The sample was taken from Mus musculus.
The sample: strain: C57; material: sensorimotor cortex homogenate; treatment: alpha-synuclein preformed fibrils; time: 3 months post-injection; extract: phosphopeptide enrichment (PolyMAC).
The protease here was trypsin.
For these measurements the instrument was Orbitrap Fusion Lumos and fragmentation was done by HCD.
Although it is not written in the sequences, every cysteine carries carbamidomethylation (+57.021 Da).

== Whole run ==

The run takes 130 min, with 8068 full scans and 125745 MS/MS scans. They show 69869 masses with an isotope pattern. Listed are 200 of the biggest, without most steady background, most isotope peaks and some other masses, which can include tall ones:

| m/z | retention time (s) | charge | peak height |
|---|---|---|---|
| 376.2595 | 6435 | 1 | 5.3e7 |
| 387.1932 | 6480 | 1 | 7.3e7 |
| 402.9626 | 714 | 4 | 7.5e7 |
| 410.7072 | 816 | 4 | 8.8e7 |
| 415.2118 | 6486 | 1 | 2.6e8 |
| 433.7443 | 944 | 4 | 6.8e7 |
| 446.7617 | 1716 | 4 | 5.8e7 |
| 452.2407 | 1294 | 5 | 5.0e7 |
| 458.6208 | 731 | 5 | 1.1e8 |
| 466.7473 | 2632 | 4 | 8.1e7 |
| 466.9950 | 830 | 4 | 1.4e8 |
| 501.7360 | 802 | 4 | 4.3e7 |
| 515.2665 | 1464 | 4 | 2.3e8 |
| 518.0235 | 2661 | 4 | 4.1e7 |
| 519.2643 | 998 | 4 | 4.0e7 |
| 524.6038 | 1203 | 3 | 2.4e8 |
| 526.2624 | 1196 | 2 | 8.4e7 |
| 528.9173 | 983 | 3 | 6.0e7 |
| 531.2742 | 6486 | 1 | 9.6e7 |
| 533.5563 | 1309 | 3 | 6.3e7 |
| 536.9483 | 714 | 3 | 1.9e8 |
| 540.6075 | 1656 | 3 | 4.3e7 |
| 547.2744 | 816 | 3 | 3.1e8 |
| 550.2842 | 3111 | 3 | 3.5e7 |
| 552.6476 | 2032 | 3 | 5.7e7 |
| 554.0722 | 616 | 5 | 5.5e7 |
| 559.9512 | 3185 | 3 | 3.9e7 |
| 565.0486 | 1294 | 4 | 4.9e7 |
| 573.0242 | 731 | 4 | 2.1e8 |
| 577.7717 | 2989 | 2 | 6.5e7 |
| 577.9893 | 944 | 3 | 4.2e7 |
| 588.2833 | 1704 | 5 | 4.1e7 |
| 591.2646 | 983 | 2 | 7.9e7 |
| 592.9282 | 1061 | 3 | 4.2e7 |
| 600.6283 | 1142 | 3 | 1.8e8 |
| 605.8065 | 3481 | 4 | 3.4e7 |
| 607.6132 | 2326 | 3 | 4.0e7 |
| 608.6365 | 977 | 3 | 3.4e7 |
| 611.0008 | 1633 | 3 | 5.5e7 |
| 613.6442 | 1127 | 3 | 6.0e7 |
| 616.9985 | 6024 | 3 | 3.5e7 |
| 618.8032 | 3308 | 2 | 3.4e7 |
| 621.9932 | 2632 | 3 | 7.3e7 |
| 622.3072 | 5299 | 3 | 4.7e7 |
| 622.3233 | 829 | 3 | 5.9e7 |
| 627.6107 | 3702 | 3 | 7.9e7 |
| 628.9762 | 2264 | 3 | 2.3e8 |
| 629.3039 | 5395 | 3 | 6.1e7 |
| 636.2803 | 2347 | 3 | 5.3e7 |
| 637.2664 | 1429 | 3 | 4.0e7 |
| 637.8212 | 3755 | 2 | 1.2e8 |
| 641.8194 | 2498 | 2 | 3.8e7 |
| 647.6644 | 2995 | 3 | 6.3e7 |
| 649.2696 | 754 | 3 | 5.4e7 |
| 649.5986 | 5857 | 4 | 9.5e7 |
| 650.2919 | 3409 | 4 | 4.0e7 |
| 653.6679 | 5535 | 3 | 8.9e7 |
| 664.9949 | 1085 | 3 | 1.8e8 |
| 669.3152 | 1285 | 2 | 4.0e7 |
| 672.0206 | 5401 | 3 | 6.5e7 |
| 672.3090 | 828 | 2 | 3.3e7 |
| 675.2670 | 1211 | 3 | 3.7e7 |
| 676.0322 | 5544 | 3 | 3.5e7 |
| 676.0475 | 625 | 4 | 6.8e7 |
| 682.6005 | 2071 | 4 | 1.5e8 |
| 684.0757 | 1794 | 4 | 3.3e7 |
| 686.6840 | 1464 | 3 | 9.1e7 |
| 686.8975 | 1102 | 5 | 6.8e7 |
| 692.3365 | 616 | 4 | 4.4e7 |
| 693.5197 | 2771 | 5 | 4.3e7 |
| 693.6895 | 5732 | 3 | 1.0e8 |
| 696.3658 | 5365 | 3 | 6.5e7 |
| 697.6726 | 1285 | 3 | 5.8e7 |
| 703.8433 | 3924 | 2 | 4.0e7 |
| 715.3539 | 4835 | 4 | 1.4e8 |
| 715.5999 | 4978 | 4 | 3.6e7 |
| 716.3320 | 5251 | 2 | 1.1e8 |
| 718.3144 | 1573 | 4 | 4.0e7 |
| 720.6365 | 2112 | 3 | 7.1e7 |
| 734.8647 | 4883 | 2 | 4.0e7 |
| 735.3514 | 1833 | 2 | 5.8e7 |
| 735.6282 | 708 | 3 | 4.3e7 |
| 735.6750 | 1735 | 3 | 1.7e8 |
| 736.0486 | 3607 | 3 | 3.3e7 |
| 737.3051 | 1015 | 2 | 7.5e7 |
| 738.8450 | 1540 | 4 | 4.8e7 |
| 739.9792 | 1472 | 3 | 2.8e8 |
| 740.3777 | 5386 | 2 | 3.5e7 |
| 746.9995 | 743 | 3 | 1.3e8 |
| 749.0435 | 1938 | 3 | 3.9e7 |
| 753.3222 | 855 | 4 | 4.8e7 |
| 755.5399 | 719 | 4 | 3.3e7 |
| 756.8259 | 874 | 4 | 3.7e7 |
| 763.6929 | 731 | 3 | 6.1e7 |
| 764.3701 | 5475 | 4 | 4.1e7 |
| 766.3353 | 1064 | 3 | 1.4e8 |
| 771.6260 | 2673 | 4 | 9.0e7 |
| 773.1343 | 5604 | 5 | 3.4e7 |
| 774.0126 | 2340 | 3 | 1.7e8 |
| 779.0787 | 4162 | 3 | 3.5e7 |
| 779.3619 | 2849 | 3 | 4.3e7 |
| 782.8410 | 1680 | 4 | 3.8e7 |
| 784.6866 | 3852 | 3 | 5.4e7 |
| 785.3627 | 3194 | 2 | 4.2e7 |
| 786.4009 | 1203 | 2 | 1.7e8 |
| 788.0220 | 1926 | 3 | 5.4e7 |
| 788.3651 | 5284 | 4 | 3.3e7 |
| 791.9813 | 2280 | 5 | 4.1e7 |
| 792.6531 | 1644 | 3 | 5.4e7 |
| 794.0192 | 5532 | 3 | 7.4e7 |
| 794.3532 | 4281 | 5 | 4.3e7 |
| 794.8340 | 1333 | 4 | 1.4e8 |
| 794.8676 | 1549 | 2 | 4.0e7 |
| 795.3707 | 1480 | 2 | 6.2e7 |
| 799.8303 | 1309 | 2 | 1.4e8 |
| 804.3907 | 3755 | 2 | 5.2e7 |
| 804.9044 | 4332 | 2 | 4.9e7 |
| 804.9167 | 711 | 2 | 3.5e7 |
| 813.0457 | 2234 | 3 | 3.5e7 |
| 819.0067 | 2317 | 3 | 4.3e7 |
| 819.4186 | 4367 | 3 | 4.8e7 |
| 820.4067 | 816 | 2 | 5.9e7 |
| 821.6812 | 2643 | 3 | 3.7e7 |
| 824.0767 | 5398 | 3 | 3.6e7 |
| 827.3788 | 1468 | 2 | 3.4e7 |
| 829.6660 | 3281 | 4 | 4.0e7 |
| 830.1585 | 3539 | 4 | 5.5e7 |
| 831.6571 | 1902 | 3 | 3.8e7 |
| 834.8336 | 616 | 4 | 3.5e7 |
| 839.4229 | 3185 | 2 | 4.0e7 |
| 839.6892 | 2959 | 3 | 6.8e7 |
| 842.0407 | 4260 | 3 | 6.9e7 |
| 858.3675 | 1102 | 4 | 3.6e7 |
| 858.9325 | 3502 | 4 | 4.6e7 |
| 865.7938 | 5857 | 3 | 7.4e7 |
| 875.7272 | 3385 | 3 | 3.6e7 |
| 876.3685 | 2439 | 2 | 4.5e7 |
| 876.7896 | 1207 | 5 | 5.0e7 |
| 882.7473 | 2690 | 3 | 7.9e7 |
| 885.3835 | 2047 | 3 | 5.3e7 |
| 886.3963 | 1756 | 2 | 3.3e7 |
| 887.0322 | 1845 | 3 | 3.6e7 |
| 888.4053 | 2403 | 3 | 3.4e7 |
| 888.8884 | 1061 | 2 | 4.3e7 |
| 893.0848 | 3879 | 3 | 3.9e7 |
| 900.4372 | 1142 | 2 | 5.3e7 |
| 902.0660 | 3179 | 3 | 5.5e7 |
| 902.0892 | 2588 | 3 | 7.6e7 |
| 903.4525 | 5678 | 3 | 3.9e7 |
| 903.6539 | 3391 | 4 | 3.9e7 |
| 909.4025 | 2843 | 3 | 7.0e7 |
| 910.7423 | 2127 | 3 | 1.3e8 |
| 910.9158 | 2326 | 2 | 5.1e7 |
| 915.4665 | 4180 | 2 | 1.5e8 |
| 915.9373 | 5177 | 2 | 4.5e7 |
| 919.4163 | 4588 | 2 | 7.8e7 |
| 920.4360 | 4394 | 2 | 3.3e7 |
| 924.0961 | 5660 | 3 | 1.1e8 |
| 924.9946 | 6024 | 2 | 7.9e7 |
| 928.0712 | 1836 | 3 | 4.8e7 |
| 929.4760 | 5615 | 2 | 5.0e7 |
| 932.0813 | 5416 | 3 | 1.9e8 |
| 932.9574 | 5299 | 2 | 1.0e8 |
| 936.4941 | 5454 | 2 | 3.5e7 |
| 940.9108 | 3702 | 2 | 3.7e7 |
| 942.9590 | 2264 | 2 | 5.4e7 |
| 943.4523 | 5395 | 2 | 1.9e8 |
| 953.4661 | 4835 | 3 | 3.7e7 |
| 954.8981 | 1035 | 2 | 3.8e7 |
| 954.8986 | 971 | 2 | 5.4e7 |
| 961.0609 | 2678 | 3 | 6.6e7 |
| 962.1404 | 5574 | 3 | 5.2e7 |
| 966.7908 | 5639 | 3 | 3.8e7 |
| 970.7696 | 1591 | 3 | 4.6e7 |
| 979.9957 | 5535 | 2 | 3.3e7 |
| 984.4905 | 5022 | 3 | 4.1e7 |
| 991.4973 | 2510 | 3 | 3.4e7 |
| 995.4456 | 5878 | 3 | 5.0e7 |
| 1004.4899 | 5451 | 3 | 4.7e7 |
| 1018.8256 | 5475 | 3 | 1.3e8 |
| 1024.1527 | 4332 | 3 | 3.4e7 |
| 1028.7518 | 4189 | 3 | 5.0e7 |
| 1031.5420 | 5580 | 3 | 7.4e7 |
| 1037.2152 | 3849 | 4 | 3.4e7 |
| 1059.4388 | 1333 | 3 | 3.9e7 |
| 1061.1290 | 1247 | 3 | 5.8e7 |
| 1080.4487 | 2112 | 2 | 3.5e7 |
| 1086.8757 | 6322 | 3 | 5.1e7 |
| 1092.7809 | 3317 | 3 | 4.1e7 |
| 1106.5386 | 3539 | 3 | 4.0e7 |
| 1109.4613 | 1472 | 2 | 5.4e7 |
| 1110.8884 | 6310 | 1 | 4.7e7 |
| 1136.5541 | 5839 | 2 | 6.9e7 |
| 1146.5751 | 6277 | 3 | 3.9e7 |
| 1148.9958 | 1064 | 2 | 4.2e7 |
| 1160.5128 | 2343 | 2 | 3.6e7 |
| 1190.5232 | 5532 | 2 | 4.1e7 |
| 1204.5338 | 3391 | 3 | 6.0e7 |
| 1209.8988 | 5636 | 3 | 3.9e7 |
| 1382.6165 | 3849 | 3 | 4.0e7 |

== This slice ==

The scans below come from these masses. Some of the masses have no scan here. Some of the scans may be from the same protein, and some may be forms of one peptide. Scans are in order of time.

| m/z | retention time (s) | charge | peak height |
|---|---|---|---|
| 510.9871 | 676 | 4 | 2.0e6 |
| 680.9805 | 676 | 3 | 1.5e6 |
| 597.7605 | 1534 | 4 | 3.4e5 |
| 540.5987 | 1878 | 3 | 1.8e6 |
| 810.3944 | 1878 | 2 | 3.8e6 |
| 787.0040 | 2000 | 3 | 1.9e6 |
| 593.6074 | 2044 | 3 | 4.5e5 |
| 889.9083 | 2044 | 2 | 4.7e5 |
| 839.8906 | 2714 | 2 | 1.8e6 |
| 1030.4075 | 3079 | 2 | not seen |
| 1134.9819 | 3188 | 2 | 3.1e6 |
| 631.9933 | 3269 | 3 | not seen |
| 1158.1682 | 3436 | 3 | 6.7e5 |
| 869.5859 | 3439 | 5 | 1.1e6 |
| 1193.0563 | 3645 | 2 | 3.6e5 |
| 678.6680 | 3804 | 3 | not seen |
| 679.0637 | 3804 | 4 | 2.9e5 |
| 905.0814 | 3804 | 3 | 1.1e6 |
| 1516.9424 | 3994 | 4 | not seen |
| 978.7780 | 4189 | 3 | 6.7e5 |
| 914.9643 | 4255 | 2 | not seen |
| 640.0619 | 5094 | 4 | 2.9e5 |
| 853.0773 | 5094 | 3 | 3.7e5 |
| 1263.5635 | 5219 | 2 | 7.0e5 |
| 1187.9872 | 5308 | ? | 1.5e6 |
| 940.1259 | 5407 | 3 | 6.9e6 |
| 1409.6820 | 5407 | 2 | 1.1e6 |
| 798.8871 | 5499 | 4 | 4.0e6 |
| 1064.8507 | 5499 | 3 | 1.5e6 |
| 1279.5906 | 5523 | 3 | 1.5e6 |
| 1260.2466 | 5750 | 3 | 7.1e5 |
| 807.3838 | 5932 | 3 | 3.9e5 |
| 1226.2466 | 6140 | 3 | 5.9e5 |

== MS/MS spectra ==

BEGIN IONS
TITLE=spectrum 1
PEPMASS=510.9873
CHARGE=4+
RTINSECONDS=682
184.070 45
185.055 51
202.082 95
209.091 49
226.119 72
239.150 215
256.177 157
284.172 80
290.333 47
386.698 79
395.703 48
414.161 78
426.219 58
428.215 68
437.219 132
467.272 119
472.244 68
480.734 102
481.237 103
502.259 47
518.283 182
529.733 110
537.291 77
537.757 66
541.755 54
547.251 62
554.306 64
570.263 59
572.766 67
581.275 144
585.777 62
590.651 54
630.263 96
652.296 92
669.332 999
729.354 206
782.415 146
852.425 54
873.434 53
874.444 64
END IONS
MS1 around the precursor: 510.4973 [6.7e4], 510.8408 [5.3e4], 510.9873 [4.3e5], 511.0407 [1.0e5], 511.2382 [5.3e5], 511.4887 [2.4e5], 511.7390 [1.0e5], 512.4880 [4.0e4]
Assigned peaks: int(NS-H2O) = 184.07 | int(NS) = 202.08 | b2-NH3+ = 239.15 | b2+ = 256.18 | y2+ = 284.17 | y7-H3PO4++ = 386.70 | int(PNSD) = 414.16 | b8-H2O++ = 426.22 | y8-H3PO4++ = 437.22 | b4+ = 467.27 | y9-H3PO4++ = 480.73 | y9-H3PO4++ M+1 = 481.24 | y4+ = 518.28 | y10-H3PO4++ = 537.76 | b5+ = 554.31 | y11-H3PO4++ = 581.28 | y11++ = 630.26 | b6+ = 669.33 | b7+ = 782.42 | b8-NH3+ = 852.43 | y8-H3PO4+ = 873.43
Best candidate: VRPNSDLSNSTGQS(+79.97)PHHK
Certainty: 85%
Alternative assignments: VRPNSDLSNST(+79.97)GQSPHHK (prob. 10%)
Positional isomers that this scan does not fully resolve.

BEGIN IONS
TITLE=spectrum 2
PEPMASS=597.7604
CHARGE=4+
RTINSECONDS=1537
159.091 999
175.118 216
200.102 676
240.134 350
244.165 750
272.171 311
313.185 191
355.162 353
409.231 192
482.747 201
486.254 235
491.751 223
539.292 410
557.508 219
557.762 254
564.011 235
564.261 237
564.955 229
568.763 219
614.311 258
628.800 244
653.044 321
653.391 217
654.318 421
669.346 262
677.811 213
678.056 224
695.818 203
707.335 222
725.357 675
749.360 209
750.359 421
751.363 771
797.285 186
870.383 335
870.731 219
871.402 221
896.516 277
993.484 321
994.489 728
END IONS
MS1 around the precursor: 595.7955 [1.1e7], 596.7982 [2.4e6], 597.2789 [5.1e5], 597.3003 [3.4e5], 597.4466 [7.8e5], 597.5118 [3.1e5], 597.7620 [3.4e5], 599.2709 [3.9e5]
Assigned peaks: y1+ = 175.12 | y2+ = 272.17 | y3+ = 409.23 | y5+ = 669.35 | b7-H2O+ = 797.29
Best candidate: EGHDNFDLKEHQTS(+79.97)PYHPR selected as M+1
Certainty: 55%
Alternative assignments: EGHDNFDLKEHQT(+79.97)SPYHPR selected as M+1 (prob. 5%)
Positional isomers that this scan does not fully resolve.

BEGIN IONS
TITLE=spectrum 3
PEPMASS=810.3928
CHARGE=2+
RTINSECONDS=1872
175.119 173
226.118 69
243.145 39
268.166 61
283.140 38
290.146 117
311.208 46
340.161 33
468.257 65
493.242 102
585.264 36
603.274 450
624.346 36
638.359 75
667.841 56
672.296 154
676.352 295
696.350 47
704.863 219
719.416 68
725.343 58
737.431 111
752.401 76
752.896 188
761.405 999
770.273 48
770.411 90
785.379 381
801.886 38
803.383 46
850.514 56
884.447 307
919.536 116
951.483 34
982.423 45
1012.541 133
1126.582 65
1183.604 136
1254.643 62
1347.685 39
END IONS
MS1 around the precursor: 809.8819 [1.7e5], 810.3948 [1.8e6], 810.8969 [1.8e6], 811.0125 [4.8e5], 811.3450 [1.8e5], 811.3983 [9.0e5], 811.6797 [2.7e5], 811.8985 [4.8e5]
Assigned peaks: y1+ = 175.12 | int(GPA) = 226.12 | int(NK) = 243.15 | b3+ = 268.17 | int(GPAG) = 283.14 | y2+ = 290.15 | int(PAGN) = 340.16 | int(PAGNK) = 468.26 | b6-NH3+ = 493.24 | y5-H2O+ = 585.26 | y5+ = 603.27 | b7+ = 638.36 | y6-H3PO4+ = 672.30 | y13-H3PO4++ = 676.35 | y14-H3PO4++ = 704.86 | b8-H2O+ = 719.42 | y13++ = 725.34 | b8+ = 737.43 | precursor-H3PO4++ = 761.41 | y6+ = 770.27 | y7-H3PO4+ = 785.38 | precursor-NH3++ = 801.89 | b9+ = 850.51 | y8-H3PO4+ = 884.45 | b10-H3PO4+ = 919.54 | y8+ = 982.42 | y9-H3PO4+ = 1012.54 | y10-H3PO4+ = 1126.58 | y12-H3PO4+ = 1254.64 | b14-H3PO4+ = 1347.69
Best candidate: LGPAGNKVIS(+79.97)PSEDR
Certainty: 99%

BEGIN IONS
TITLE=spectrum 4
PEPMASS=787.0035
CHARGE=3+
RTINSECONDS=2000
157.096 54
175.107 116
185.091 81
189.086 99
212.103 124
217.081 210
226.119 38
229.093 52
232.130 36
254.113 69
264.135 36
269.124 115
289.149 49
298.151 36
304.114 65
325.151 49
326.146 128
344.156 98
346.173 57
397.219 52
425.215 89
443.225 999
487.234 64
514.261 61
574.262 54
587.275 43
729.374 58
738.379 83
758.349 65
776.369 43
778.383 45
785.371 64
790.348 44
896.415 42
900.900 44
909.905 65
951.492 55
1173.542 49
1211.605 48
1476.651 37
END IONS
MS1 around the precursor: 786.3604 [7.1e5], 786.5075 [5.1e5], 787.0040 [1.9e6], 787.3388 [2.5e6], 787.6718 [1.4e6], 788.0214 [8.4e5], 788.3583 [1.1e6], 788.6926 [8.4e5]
Assigned peaks: y2-H2O+ = 157.10 | y2+ = 175.11 | int(SP) = 185.09 | a2+ = 189.09 | int(PGG) = 212.10 | b2+ = 217.08 | int(APG) = 226.12 | int(GGGG) = 229.09 | y3+ = 232.13 | int(PGGG) = 269.12 | y4+ = 289.15 | b3+ = 304.11 | int(PGGGG) = 326.15 | y5+ = 346.17 | y6+ = 443.23 | int(PTCK) = 487.23 | y7+ = 514.26 | int(PTCKS) = 574.26 | y10+ = 785.37 | b7+ = 790.35 | b17-H3PO4++ = 909.91 | b13-H3PO4+ = 1476.65
Best candidate: SESPTCKSCKS(+79.97)ELPSSAPGGGGV
Certainty: 45%
Alternative assignments: SESPTCKS(+79.97)CKSELPSSAPGGGGV (prob. 25%); SESPT(+79.97)CKSCKSELPSSAPGGGGV (prob. 10%)
Positional isomers that this scan does not fully resolve.

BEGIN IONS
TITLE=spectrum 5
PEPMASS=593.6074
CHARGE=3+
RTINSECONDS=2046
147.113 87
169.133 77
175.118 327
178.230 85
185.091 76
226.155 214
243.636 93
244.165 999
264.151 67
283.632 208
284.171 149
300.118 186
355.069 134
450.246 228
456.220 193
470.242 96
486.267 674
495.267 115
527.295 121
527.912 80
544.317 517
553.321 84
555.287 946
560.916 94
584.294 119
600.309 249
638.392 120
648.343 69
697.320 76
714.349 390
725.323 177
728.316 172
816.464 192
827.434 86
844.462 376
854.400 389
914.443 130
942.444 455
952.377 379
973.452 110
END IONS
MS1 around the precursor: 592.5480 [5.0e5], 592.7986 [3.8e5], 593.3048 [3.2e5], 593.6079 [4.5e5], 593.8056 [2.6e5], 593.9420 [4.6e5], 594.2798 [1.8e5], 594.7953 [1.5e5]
Assigned peaks: y1+ = 175.12 | int(PS) = 185.09 | y4++ = 243.64 | int(PSD) = 300.12 | b4-H3PO4+ = 456.22 | y4+ = 486.27 | b5-H3PO4+ = 555.29 | y5+ = 600.31 | y6-NH3+ = 697.32 | y6+ = 714.35 | y7+ = 827.43 | b8-H3PO4+ = 854.40 | b8+ = 952.38
Best candidate: RTES(+79.97)VPSDINNPVDR
Certainty: 85%
Alternative assignments: RT(+79.97)ESVPSDINNPVDR (prob. 15%)
Positional isomers that this scan does not fully resolve.

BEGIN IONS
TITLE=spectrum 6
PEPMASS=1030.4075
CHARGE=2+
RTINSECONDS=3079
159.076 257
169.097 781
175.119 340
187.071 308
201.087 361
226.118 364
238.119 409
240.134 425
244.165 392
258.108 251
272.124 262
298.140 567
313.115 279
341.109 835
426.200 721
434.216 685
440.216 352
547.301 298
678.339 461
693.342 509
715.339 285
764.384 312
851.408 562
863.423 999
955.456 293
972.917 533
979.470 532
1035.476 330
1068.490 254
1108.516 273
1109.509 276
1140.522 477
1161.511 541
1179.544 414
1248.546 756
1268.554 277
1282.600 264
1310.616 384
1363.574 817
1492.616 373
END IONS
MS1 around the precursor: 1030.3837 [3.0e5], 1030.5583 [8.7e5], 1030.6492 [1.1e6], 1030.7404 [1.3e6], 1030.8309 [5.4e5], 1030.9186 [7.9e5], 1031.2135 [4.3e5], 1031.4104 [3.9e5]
Assigned peaks: y1+ = 175.12 | y3+ = 434.22 | y4+ = 547.30 | y5+ = 678.34 | y7+ = 863.42 | y9+ = 1035.48 | y11-H3PO4+ = 1161.51 | y12-H3PO4+ = 1248.55 | y13-H3PO4+ = 1363.57 | y14-H3PO4+ = 1492.62
Best candidate: QNGGLEDSGS(+79.97)GDGQMLCVR
Certainty: 85%

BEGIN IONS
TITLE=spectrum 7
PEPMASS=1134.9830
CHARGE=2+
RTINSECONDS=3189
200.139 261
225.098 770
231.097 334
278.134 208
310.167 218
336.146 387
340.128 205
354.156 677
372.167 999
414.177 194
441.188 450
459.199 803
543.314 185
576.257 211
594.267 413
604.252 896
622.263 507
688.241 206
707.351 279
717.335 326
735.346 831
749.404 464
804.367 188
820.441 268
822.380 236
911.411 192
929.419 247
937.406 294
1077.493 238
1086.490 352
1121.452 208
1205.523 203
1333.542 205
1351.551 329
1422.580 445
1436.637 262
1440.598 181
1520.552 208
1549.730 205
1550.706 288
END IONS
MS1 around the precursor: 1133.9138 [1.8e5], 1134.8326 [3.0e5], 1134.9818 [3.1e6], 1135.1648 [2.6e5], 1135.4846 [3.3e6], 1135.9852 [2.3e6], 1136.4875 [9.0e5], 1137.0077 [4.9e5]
Assigned peaks: int(AK) = 200.14 | int(SH) = 225.10 | int(TE) = 231.10 | y3+ = 278.13 | b3-H2O+ = 354.16 | b3+ = 372.17 | b4-H2O+ = 441.19 | b4+ = 459.20 | a5+ = 594.27 | b5-H2O+ = 604.25 | b5+ = 622.26 | a6+ = 707.35 | b6-H2O+ = 717.34 | b6+ = 735.35 | y7+ = 749.40 | b7-H2O+ = 804.37 | y8+ = 820.44 | b7+ = 822.38 | b8+ = 937.41 | b10-H3PO4+ = 1121.45 | b12-H3PO4+ = 1351.55 | b13-H3PO4+ = 1422.58 | y14-H3PO4+ = 1436.64 | b13+ = 1520.55 | y15-H3PO4+ = 1549.73
Best candidate: FSHSYLSDS(+79.97)DTEAKLTETSA
Certainty: 80%
Alternative assignments: FSHSYLSDSDT(+79.97)EAKLTETSA (prob. 15%)
Positional isomers that this scan does not fully resolve.

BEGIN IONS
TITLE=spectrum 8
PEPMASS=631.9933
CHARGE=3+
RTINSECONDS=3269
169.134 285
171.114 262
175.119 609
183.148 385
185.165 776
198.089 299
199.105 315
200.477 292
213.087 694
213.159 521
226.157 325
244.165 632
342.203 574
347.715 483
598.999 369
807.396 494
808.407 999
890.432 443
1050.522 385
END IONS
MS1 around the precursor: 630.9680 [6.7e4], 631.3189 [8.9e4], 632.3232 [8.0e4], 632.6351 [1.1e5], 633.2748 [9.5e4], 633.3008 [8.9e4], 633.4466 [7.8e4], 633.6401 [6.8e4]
Assigned peaks: no assignments
Best candidate: no reliable match

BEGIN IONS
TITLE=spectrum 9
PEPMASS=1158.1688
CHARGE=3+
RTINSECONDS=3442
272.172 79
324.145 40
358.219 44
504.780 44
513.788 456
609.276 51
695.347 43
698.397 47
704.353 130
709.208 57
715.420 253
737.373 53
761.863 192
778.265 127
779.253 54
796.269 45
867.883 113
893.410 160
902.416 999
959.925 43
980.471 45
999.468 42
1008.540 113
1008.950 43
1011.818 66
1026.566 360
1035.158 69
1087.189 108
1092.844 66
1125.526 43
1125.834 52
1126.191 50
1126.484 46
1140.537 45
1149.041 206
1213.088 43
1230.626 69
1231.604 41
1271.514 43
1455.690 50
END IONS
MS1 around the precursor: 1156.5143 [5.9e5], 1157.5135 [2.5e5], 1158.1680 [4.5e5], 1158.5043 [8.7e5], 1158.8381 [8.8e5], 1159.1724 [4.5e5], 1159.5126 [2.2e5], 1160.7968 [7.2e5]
Assigned peaks: y2+ = 272.17 | int(HW) = 324.15 | y9-H2O++ = 504.78 | y9++ = 513.79 | int(PTSHW) = 609.28 | y12-H2O++ = 695.35 | y6-NH3+ = 698.40 | y12++ = 704.35 | y6+ = 715.42 | int(PTSHWK) = 737.37 | y13++ = 761.86 | y16-H3PO4++ = 902.42 | y17-H3PO4++ = 959.93 | y9+ = 1026.57 | y21-H3PO4++ = 1149.04 | y22-H3PO4++ = 1213.09
Best candidate: SSS(+79.97)PTSHWKPLAPDPS(+79.97)DDEHDPVDSISRPR
Certainty: 40%
Alternative assignments: S(+79.97)SSPTSHWKPLAPDPS(+79.97)DDEHDPVDSISRPR (prob. 15%); SS(+79.97)SPTSHWKPLAPDPS(+79.97)DDEHDPVDSISRPR (prob. 10%); SSSPTS(+79.97)HWKPLAPDPS(+79.97)DDEHDPVDSISRPR (prob. 10%)
Positional isomers that this scan does not fully resolve.

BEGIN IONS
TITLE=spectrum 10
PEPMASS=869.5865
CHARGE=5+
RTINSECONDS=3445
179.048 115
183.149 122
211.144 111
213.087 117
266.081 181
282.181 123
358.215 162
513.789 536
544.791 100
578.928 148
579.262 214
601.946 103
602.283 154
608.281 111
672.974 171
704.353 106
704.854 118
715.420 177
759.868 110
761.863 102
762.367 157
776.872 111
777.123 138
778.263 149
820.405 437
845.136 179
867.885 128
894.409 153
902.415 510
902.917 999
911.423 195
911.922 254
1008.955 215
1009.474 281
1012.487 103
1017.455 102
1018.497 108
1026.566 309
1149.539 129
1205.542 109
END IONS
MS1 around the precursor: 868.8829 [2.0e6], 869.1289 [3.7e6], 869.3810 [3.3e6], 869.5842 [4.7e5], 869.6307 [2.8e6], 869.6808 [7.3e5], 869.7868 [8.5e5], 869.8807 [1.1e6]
Assigned peaks: int(PL-CO) = 183.15 | int(PL) = 211.14 | int(PD) = 213.09 | int(PLA) = 282.18 | y6++ = 358.22 | y9++ = 513.79 | y12++ = 704.35 | y12++ M+1 = 704.85 | y6+ = 715.42 | y13++ = 761.86 | y13++ M+1 = 762.37 | y16-H2O++ = 902.42 | y16-NH3++ = 902.92 | y16++ = 911.42 | y16++ M+1 = 911.92 | y18-NH3++ = 1008.96 | y18++ = 1017.46 | y9+ = 1026.57 | y21-NH3++ = 1149.54
Best candidate: APS(+79.97)DDGSLKSSS(+79.97)PTSHWKPLAPDPSDDEHDPVDSISRPR selected as M+1
Certainty: 5%
Alternative assignments: APSDDGS(+79.97)LKSSS(+79.97)PTSHWKPLAPDPSDDEHDPVDSISRPR selected as M+1 (prob. 5%); APSDDGSLKS(+79.97)SS(+79.97)PTSHWKPLAPDPSDDEHDPVDSISRPR selected as M+1 (prob. 5%); APSDDGSLKSSS(+79.97)PTS(+79.97)HWKPLAPDPSDDEHDPVDSISRPR selected as M+1 (prob. 5%)
Positional isomers that this scan does not fully resolve.

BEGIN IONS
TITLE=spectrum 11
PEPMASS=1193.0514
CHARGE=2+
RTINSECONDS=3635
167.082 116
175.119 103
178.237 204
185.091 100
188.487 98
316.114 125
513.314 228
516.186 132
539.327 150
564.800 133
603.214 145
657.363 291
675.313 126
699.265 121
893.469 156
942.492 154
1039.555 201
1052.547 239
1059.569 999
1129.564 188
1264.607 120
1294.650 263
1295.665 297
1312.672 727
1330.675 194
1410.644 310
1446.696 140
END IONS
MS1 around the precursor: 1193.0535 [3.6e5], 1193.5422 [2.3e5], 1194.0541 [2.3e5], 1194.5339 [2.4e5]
Assigned peaks: int(PS-H2O) = 167.08 | y1+ = 175.12 | int(PS) = 185.09 | b3+ = 316.11 | y4+ = 513.31 | y11-H3PO4++ = 564.80 | b6-H2O+ = 603.21 | y6+ = 657.36 | y10+ = 1059.57 | y13-H3PO4+ = 1312.67 | y13+ = 1410.64
Best candidate: EADMSSIQIPSS(+79.97)PPAHGSPQLR
Certainty: 85%

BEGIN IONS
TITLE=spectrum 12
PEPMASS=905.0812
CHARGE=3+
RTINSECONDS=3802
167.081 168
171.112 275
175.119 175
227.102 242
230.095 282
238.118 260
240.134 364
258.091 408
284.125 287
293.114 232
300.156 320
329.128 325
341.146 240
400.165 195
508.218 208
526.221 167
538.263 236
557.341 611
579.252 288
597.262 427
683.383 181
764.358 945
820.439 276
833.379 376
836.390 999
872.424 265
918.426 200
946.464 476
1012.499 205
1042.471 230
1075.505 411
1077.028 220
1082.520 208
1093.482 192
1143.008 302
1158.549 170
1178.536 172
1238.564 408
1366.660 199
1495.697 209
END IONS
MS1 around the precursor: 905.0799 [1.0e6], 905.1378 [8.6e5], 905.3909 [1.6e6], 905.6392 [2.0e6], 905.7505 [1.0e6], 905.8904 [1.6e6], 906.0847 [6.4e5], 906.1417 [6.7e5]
Assigned peaks: b2+ = 171.11 | y1+ = 175.12 | b3+ = 300.16 | y4+ = 538.26 | y6+ = 764.36 | y7-H3PO4+ = 833.38 | precursor-H3PO4+++ = 872.42 | y8-H3PO4+ = 946.46 | y17-H3PO4++ = 1012.50 | y9-H3PO4+ = 1075.51 | y18-H3PO4++ = 1077.03 | y19-H3PO4++ = 1158.55 | y10-H3PO4+ = 1238.56 | y11-H3PO4+ = 1366.66 | y12-H3PO4+ = 1495.70
Best candidate: LGEYEDVSKVEKYEIS(+79.97)PEAYER
Certainty: 99%

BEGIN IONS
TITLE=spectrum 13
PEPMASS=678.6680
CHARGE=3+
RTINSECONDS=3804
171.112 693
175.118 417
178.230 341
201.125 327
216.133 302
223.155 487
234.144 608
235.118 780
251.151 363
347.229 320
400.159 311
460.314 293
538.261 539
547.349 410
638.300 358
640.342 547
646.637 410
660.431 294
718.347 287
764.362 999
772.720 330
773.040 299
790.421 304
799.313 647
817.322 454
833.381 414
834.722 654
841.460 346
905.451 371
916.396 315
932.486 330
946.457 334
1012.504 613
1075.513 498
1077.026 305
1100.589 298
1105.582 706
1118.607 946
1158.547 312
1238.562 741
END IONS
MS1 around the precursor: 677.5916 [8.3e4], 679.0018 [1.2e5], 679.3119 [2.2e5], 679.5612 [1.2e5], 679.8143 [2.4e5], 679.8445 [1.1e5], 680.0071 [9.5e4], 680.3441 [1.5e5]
Assigned peaks: y2-H2O+ = 216.13 | y2+ = 234.14 | b2+ = 235.12 | y3+ = 347.23 | b8-H2O++ = 400.16 | y4+ = 460.31 | y5+ = 547.35 | y6+ = 660.43 | b8-H2O+ = 799.31 | b8+ = 817.32 | b9+ = 916.40 | y11-H2O+ = 1100.59 | y11+ = 1118.61
Best candidate: HPSLAS(+79.97)SGVN(+0.98)GGTQLSILSK
Certainty: 85%

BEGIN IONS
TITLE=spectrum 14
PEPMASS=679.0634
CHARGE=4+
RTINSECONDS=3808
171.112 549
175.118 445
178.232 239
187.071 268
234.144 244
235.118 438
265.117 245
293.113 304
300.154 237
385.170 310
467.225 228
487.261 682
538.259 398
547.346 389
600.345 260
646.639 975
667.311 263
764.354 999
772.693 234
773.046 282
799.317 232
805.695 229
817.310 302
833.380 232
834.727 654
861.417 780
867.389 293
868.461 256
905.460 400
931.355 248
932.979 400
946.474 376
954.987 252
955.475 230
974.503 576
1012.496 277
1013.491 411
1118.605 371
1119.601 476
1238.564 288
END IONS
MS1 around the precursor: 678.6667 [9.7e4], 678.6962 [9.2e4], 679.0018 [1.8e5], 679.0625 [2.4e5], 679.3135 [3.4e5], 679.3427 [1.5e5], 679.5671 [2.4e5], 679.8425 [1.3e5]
The same neutral mass as scan 12, in a different charge state and at about the same time. Recurring here: scan 12's b2+, b3+, y1+, y4+ and y6+.
Assigned peaks: b2+ = 171.11 | y1+ = 175.12 | b3+ = 300.15 | y3+ = 467.23 | y4+ = 538.26 | y5+ = 667.31 | y6+ = 764.35 | y7-H3PO4+ = 833.38 | y21+++ = 867.39 | y15-H3PO4++ = 905.46 | y7+ = 931.36 | y8-H3PO4+ = 946.47 | y16-H3PO4++ = 954.99 | y17-H3PO4++ = 1012.50 | y10-H3PO4+ = 1238.56
Best candidate: LGEYEDVSKVEKYEIS(+79.97)PEAYER
Certainty: 99%

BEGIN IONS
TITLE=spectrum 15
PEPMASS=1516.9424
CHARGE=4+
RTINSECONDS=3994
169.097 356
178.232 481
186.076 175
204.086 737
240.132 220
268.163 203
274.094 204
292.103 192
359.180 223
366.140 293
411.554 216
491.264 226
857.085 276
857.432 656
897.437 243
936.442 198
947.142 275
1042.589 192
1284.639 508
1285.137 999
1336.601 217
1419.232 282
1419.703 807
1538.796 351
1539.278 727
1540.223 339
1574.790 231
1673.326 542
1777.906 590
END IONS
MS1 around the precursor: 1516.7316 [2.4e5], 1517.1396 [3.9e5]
Assigned peaks: no assignments
Best candidate: no peptide assigned

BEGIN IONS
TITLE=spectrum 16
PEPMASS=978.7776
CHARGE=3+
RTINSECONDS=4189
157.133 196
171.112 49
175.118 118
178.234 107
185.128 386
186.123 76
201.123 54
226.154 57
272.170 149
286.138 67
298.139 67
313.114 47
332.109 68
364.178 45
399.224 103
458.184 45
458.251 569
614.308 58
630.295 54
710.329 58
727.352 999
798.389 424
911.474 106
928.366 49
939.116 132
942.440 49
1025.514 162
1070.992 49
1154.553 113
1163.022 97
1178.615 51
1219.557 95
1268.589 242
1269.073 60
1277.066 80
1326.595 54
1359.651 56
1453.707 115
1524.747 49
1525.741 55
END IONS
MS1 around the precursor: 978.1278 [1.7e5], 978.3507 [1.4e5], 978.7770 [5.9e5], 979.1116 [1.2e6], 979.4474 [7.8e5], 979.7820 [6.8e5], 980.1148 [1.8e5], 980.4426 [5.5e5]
Assigned peaks: a2+ = 157.13 | int(AV) = 171.11 | y1+ = 175.12 | b2+ = 185.13 | int(GK) = 186.12 | y2+ = 272.17 | int(AVD) = 286.14 | y6++ = 364.18 | b4+ = 399.22 | y3+ = 458.25 | y5+ = 630.30 | y6-NH3+ = 710.33 | y6+ = 727.35 | y7+ = 798.39 | y8+ = 911.47 | y17++ = 942.44 | y9+ = 1025.51 | y19++ = 1070.99 | y10+ = 1154.55 | y21-H3PO4++ = 1163.02 | y22-H3PO4++ = 1219.56 | y11+ = 1268.59 | y23-H3PO4++ = 1277.07 | y24-H3PO4++ = 1326.60 | y13+ = 1453.71 | y14+ = 1524.75 | y14+ M+1 = 1525.74
Best candidate: IAVDLS(+79.97)DQEEETAGKNENLAPGDWPR
Certainty: 98%

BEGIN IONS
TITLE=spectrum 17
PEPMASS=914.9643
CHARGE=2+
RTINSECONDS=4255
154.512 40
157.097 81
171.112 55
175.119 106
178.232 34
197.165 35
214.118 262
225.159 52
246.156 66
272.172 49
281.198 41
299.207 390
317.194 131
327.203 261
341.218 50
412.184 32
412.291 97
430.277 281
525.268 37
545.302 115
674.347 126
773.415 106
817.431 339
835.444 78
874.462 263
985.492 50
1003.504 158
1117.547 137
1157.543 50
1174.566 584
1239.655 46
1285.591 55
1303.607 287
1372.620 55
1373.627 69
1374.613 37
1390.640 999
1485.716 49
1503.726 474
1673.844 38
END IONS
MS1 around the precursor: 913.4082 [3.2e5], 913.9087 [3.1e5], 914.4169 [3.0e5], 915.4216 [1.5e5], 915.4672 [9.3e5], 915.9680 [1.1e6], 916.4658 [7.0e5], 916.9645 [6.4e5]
Assigned peaks: b2+ = 171.11 | y1+ = 175.12 | y2+ = 272.17 | a4+ = 299.21 | b4+ = 327.20 | y7-H2O+ = 817.43 | y7+ = 835.44 | b13+ = 1373.63
Best candidate: AVVGSYTTTNVS(+79.97)LIAPR
Certainty: 80%
Alternative assignments: AVVGSY(+79.97)TTTNVSLIAPR (prob. 5%)
Positional isomers that this scan does not fully resolve.
Likely co-fragmented peptide: GVGIISEGNETVEDIAAR, 2+, precursor 915.47. Ions: b2+ = 157.10 | b3+ = 214.12 | y2+ = 246.16 | y3+ = 317.19 | y4+ = 430.28 | y5+ = 545.30 | y6+ = 674.35 | y7+ = 773.42 | y8+ = 874.46 | y9+ = 1003.50 | y10+ = 1117.55 | y11+ = 1174.57 | y12+ = 1303.61 | y13+ = 1390.64 | y14+ = 1503.73

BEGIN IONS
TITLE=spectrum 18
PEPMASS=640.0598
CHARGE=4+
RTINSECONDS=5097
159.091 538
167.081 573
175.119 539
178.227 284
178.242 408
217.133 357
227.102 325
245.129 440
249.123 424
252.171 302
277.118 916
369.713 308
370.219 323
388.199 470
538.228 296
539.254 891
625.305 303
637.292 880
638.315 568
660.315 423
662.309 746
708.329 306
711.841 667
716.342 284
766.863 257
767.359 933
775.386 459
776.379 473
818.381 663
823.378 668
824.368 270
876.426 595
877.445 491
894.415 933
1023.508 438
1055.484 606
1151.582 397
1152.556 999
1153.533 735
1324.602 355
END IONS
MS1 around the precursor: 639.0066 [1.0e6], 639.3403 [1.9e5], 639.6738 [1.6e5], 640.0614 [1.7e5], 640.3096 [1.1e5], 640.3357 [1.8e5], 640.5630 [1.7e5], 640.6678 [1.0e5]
Assigned peaks: imm W = 159.09 | y1+ = 175.12 | int(FT) = 249.12 | y7++ = 388.20 | b5+ = 538.23 | y5+ = 539.25 | b6+ = 637.29 | y6+ = 638.32 | y12++ = 662.31 | y13++ = 711.84 | y14-H2O++ = 766.86 | y14-NH3++ = 767.36 | y7+ = 775.39 | b7+ = 823.38 | y8+ = 876.43 | b8+ = 894.42 | y9+ = 1023.51 | y21-NH3++ = 1152.56
Best candidate: VHDEGVWALQVNDAFTHVYSGGR
Certainty: 99%

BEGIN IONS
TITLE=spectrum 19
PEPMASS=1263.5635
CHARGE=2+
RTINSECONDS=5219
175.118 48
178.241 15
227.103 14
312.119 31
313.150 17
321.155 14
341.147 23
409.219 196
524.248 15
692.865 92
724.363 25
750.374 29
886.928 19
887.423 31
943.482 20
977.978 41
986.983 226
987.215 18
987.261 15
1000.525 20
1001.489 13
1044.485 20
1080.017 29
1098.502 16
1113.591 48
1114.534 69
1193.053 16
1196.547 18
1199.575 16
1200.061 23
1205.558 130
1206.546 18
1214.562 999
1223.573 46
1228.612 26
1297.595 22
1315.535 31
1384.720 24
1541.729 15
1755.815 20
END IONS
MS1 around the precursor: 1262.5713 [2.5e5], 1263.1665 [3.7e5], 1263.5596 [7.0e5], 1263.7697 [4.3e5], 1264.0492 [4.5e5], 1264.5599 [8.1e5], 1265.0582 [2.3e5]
Assigned peaks: y1+ = 175.12 | y2-NH3+ = 321.16 | b4-H3PO4+ = 341.15 | y3+ = 409.22 | y4+ = 524.25 | y11++ = 692.87 | y6+ = 724.36 | y12++ = 750.37 | y15++ = 886.93 | y7+ = 887.42 | y17-H2O++ = 977.98 | y17++ = 986.98 | y18++ = 1044.49 | y19++ = 1080.02 | y9+ = 1113.59 | y20-H3PO4++ = 1114.53 | precursor-H3PO4++ = 1214.56 | y10+ = 1228.61 | b13-H3PO4+ = 1315.54 | y11+ = 1384.72 | y15-NH3+ = 1755.82
Best candidate: AES(+79.97)ADSLGSEDRDLLYSIDAYR
Certainty: 90%

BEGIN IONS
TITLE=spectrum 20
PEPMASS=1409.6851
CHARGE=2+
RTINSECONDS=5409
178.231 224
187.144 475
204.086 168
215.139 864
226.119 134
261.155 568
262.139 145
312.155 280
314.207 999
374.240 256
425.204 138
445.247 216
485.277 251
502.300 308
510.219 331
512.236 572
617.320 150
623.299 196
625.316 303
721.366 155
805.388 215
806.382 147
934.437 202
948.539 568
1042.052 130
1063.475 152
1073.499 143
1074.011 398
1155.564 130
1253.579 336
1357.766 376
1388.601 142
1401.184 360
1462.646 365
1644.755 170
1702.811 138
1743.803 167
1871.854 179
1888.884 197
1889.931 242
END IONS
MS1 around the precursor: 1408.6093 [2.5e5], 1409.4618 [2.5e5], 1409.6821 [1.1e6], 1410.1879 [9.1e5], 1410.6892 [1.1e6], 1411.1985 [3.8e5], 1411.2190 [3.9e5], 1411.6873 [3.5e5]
Assigned peaks: a2+ = 187.14 | b2+ = 215.14 | y2+ = 261.16 | b3+ = 314.21 | y3+ = 374.24 | b4+ = 445.25 | y4-NH3+ = 485.28 | y4+ = 502.30 | y5+ = 617.32 | y7+ = 805.39 | y8+ = 934.44 | y9+ = 1063.48 | y18++ = 1073.50 | precursor-NH3++ = 1401.18 | y14+ = 1702.81 | y16-NH3+ = 1871.85 | y16+ = 1888.88
Best candidate: TLVMLDEQGEQLERIEEGMDQINK
Certainty: 99%

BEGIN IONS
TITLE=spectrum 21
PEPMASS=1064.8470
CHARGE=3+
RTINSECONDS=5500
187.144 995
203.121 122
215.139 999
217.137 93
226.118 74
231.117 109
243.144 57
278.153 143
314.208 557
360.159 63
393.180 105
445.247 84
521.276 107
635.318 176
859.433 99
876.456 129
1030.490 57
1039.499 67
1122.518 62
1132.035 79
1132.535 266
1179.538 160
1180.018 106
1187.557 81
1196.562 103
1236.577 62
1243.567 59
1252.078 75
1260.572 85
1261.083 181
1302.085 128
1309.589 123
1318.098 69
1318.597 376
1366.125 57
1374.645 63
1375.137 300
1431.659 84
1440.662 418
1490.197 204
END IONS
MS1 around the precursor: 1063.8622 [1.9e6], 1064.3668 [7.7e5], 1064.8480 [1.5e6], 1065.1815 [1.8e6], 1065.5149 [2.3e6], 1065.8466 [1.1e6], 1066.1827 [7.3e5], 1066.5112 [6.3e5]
Relative to scan 20, the neutral mass is about 374.16 Da heavier. Recurring here: scan 20's b2+, b3+ and b4+. Shifted by that mass, divided by the ion's charge: that scan's y2+ to 635.32 (y5+ here), y4+ to 876.46 (y7+ here), y7+ to 1179.54 (y10+ here), y18++ to 1260.57 (y21++ here).
Assigned peaks: a2+ = 187.14 | int(VM-CO) = 203.12 | b2+ = 215.14 | int(VM) = 231.12 | int(NK) = 243.14 | y2+ = 278.15 | b3+ = 314.21 | int(MLD) = 360.16 | y3+ = 393.18 | b4+ = 445.25 | y4+ = 521.28 | y5+ = 635.32 | y7-NH3+ = 859.43 | y7+ = 876.46 | y17-NH3++ = 1030.49 | y9+ = 1122.52 | y19++ = 1132.04 | y10+ = 1179.54 | y20-NH3++ = 1187.56 | y21-NH3++ = 1252.08 | y21++ = 1260.57 | y21++ M+1 = 1261.08 | y22-NH3++ = 1309.59 | y22++ = 1318.10 | y23-NH3++ = 1366.13 | y23++ = 1374.65 | y24-NH3++ = 1431.66
Best candidate: TLVMLDEQGEQLERIEEGMDQINKDMK
Certainty: 99%

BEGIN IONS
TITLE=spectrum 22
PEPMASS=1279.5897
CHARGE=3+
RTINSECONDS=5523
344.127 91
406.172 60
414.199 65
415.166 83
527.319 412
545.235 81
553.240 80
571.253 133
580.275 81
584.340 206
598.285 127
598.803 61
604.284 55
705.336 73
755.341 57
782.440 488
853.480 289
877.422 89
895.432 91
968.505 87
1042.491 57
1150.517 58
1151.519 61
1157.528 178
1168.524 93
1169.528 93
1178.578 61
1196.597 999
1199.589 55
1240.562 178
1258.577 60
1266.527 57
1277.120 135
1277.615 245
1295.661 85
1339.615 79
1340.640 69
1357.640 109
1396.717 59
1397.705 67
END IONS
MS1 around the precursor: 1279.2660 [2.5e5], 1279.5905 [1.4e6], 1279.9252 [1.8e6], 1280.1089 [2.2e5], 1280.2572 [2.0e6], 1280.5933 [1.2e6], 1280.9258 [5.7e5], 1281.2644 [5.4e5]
Assigned peaks: int(PMD) = 344.13 | int(PSTQ) = 414.20 | int(PMDA) = 415.17 | y5+ = 527.32 | y6+ = 584.34 | y12++ = 598.80 | y8+ = 782.44 | y9+ = 853.48 | y10+ = 968.51 | y12-H2O+ = 1178.58 | y12+ = 1196.60 | y25++ = 1277.12 | y25++ M+1 = 1277.62 | y13+ = 1295.66 | y14+ = 1396.72
Best candidate: TSPSSFPS(+79.97)PSTQPPGPSWTATFDTVPMDAPTGPPVSK
Certainty: 35%
Alternative assignments: TS(+79.97)PSSFPSPSTQPPGPSWTATFDTVPMDAPTGPPVSK (prob. 25%); TSPSS(+79.97)FPSPSTQPPGPSWTATFDTVPMDAPTGPPVSK (prob. 10%); TSPS(+79.97)SFPSPSTQPPGPSWTATFDTVPMDAPTGPPVSK (prob. 10%)
Positional isomers that this scan does not fully resolve.

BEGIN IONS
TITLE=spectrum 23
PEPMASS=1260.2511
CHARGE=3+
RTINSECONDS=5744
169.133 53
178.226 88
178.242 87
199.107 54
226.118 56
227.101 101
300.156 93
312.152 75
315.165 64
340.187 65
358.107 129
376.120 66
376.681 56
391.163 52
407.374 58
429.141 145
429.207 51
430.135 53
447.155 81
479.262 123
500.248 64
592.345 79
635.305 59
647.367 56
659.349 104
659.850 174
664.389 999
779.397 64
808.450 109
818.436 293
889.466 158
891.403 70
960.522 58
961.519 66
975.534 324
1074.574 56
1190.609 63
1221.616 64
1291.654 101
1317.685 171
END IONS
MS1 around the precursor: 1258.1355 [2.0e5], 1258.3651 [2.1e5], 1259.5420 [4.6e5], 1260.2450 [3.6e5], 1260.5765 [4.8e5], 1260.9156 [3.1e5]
Assigned peaks: b3+ = 300.16 | y3-NH3+ = 315.17 | int(PEL) = 340.19 | int(NEF) = 391.16 | b4-H2O+ = 429.21 | y4+ = 479.26 | int(PPYAA) = 500.25 | y5+ = 592.35 | y12++ = 659.35 | y12++ M+1 = 659.85 | y7+ = 818.44 | y8+ = 889.47 | y9+ = 960.52 | y9+ M+1 = 961.52 | y12+ = 1317.69
Best candidate: IADFGFSNEFTVGSKLDTFCGS(+79.97)PPYAAPELFQGK selected as M+1
Certainty: 40%
Alternative assignments: IADFGFSNEFTVGS(+79.97)KLDTFCGSPPYAAPELFQGK selected as M+1 (prob. 5%); IADFGFS(+79.97)NEFTVGSKLDTFCGSPPYAAPELFQGK selected as M+1 (prob. 5%); IADFGFSNEFTVGSKLDT(+79.97)FCGSPPYAAPELFQGK selected as M+1 (prob. 5%)
Positional isomers that this scan does not fully resolve.

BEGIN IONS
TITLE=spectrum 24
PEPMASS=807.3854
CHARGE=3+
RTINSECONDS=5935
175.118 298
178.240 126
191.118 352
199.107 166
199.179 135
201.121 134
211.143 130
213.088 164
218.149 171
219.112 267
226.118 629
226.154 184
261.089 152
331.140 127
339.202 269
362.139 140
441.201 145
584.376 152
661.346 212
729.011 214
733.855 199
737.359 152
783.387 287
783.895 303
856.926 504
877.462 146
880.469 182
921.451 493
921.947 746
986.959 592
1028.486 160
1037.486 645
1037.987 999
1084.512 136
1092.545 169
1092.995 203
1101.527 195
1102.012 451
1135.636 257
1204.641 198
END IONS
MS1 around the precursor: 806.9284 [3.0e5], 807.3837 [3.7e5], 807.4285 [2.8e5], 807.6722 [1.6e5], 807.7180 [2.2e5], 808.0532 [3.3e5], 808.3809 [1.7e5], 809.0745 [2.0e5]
Assigned peaks: y1+ = 175.12 | a2+ = 191.12 | b2+ = 219.11 | int(TME) = 362.14 | y5+ = 661.35 | y11++ = 733.86 | y12++ = 783.39 | y12++ M+1 = 783.90 | y13++ = 856.93 | y14++ = 921.45 | y14++ M+1 = 921.95 | y15++ = 986.96 | y16-H2O++ = 1028.49 | y16++ = 1037.49 | y16++ M+1 = 1037.99 | y17-NH3++ = 1093.00 | y17++ = 1101.53
Best candidate: FAQTMEFVEEYLRDVVCQR
Certainty: 99%

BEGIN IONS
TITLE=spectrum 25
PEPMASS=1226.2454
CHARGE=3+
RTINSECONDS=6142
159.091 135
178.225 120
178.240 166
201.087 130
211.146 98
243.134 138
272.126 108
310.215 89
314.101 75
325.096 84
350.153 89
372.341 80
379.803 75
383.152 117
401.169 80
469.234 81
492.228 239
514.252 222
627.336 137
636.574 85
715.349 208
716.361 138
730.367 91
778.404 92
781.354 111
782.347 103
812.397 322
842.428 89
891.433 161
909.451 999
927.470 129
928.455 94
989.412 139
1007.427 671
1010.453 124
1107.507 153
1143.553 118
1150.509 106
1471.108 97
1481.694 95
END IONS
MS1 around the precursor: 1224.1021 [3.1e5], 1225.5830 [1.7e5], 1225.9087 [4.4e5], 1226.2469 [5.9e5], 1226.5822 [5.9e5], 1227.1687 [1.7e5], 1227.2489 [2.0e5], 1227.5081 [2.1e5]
Assigned peaks: imm W = 159.09 | b2+ = 201.09 | int(PI) = 211.15 | int(AEA) = 272.13 | int(PIV) = 310.22 | int(YW) = 350.15 | b4-H2O+ = 383.15 | b4+ = 401.17 | b5+ = 514.25 | b6+ = 627.34 | y7-H3PO4+ = 715.35 | y8-H3PO4+ = 812.40 | b8+ = 842.43 | y9-H3PO4+ = 909.45 | y9-H2O+ = 989.41 | y9+ = 1007.43
Best candidate: EAEALLQSMGLTTDSPIVFSEYWVPPPMS(+79.97)PSSK selected as M+2
Certainty: 35%
Alternative assignments: EAEALLQSMGLTTDSPIVFSEYWVPPPMSPS(+79.97)SK selected as M+2 (prob. 10%); EAEALLQSMGLTTDSPIVFSEYWVPPPMSPSS(+79.97)K selected as M+2 (prob. 10%)
Positional isomers that this scan does not fully resolve.

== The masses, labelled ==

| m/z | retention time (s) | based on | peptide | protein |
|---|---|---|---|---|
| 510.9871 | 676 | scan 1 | VRPNSDLSNSTGQS(+79.97)PHHK (site uncertain) | Mark3 |
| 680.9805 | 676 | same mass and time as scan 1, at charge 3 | VRPNSDLSNSTGQS(+79.97)PHHK (site uncertain) | Mark3 |
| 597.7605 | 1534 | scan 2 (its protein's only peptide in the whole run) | EGHDNFDLKEHQTS(+79.97)PYHPR selected as M+1 (uncertain) | Zfyve19, if the peptide is right (rests on one peptide) |
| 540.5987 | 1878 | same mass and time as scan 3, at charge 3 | LGPAGNKVIS(+79.97)PSEDR | Prkca |
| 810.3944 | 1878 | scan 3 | LGPAGNKVIS(+79.97)PSEDR | Prkca |
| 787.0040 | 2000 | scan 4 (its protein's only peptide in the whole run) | SESPTCKSCKS(+79.97)ELPSSAPGGGGV (only a guess) | Fxyd7, if the peptide is right (rests on one peptide) |
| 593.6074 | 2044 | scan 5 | RTES(+79.97)VPSDINNPVDR (site uncertain) | Ksr1 (or a close relative) |
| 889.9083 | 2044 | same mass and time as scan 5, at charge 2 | RTES(+79.97)VPSDINNPVDR (site uncertain) | Ksr1 (or a close relative) |
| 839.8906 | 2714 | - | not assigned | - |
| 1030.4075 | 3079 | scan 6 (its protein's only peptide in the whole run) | QNGGLEDSGS(+79.97)GDGQMLCVR | Kcnd1 (rests on one peptide) |
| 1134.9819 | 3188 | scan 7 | FSHSYLSDS(+79.97)DTEAKLTETSA (site uncertain) | Myo18a (or a close relative) |
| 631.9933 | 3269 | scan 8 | not assigned | - |
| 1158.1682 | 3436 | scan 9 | SSS(+79.97)PTSHWKPLAPDPS(+79.97)DDEHDPVDSISRPR (only a guess) | Myo18a (or a close relative), if the peptide is right |
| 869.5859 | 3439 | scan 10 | APS(+79.97)DDGSLKSSS(+79.97)PTSHWKPLAPDPSDDEHDPVDSISRPR selected as M+1 (only a guess) | Myo18a (or a close relative), if the peptide is right |
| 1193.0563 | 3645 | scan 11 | EADMSSIQIPSS(+79.97)PPAHGSPQLR | Ppp6r1 |
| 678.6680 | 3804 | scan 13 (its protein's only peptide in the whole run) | HPSLAS(+79.97)SGVN(+0.98)GGTQLSILSK | Adcyap1r1 (rests on one peptide) |
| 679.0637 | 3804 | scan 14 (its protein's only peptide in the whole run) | LGEYEDVSKVEKYEIS(+79.97)PEAYER | Tbcb (rests on one peptide) |
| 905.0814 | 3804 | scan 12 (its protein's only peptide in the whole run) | LGEYEDVSKVEKYEIS(+79.97)PEAYER | Tbcb (rests on one peptide) |
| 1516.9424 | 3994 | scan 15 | not assigned | - |
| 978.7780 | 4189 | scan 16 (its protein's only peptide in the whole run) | IAVDLS(+79.97)DQEEETAGKNENLAPGDWPR | Trmt1 (rests on one peptide) |
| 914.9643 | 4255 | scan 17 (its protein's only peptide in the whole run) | AVVGSYTTTNVS(+79.97)LIAPR (site uncertain) | Tmem106c (rests on one peptide) |
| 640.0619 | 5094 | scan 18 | VHDEGVWALQVNDAFTHVYSGGR | Wdr48 |
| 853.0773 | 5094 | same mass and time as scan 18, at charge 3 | VHDEGVWALQVNDAFTHVYSGGR | Wdr48 |
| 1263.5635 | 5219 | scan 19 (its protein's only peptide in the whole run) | AES(+79.97)ADSLGSEDRDLLYSIDAYR | Anln (rests on one peptide) |
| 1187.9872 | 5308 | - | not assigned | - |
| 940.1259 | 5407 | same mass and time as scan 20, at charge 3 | TLVMLDEQGEQLERIEEGMDQINK | Snap25 |
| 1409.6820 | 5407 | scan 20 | TLVMLDEQGEQLERIEEGMDQINK | Snap25 |
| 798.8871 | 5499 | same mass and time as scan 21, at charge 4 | TLVMLDEQGEQLERIEEGMDQINKDMK | Snap25 |
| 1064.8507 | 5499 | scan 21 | TLVMLDEQGEQLERIEEGMDQINKDMK | Snap25 |
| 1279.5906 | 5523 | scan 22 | TSPSSFPS(+79.97)PSTQPPGPSWTATFDTVPMDAPTGPPVSK (only a guess) | Ppp6r1, if the peptide is right |
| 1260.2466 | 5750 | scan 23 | IADFGFSNEFTVGSKLDTFCGS(+79.97)PPYAAPELFQGK selected as M+1 (only a guess) | Mark3, if the peptide is right |
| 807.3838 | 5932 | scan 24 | FAQTMEFVEEYLRDVVCQR | Itpr1 |
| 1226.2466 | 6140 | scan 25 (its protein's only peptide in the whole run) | EAEALLQSMGLTTDSPIVFSEYWVPPPMS(+79.97)PSSK selected as M+2 (only a guess) | Dync1i2, if the peptide is right (rests on one peptide) |

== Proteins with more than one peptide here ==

- Scans 20 and 21: 2 peptides of Synaptosomal-associated protein 25 (Snap25, P60879). These scans cover residues 46-72 of its 206 residues.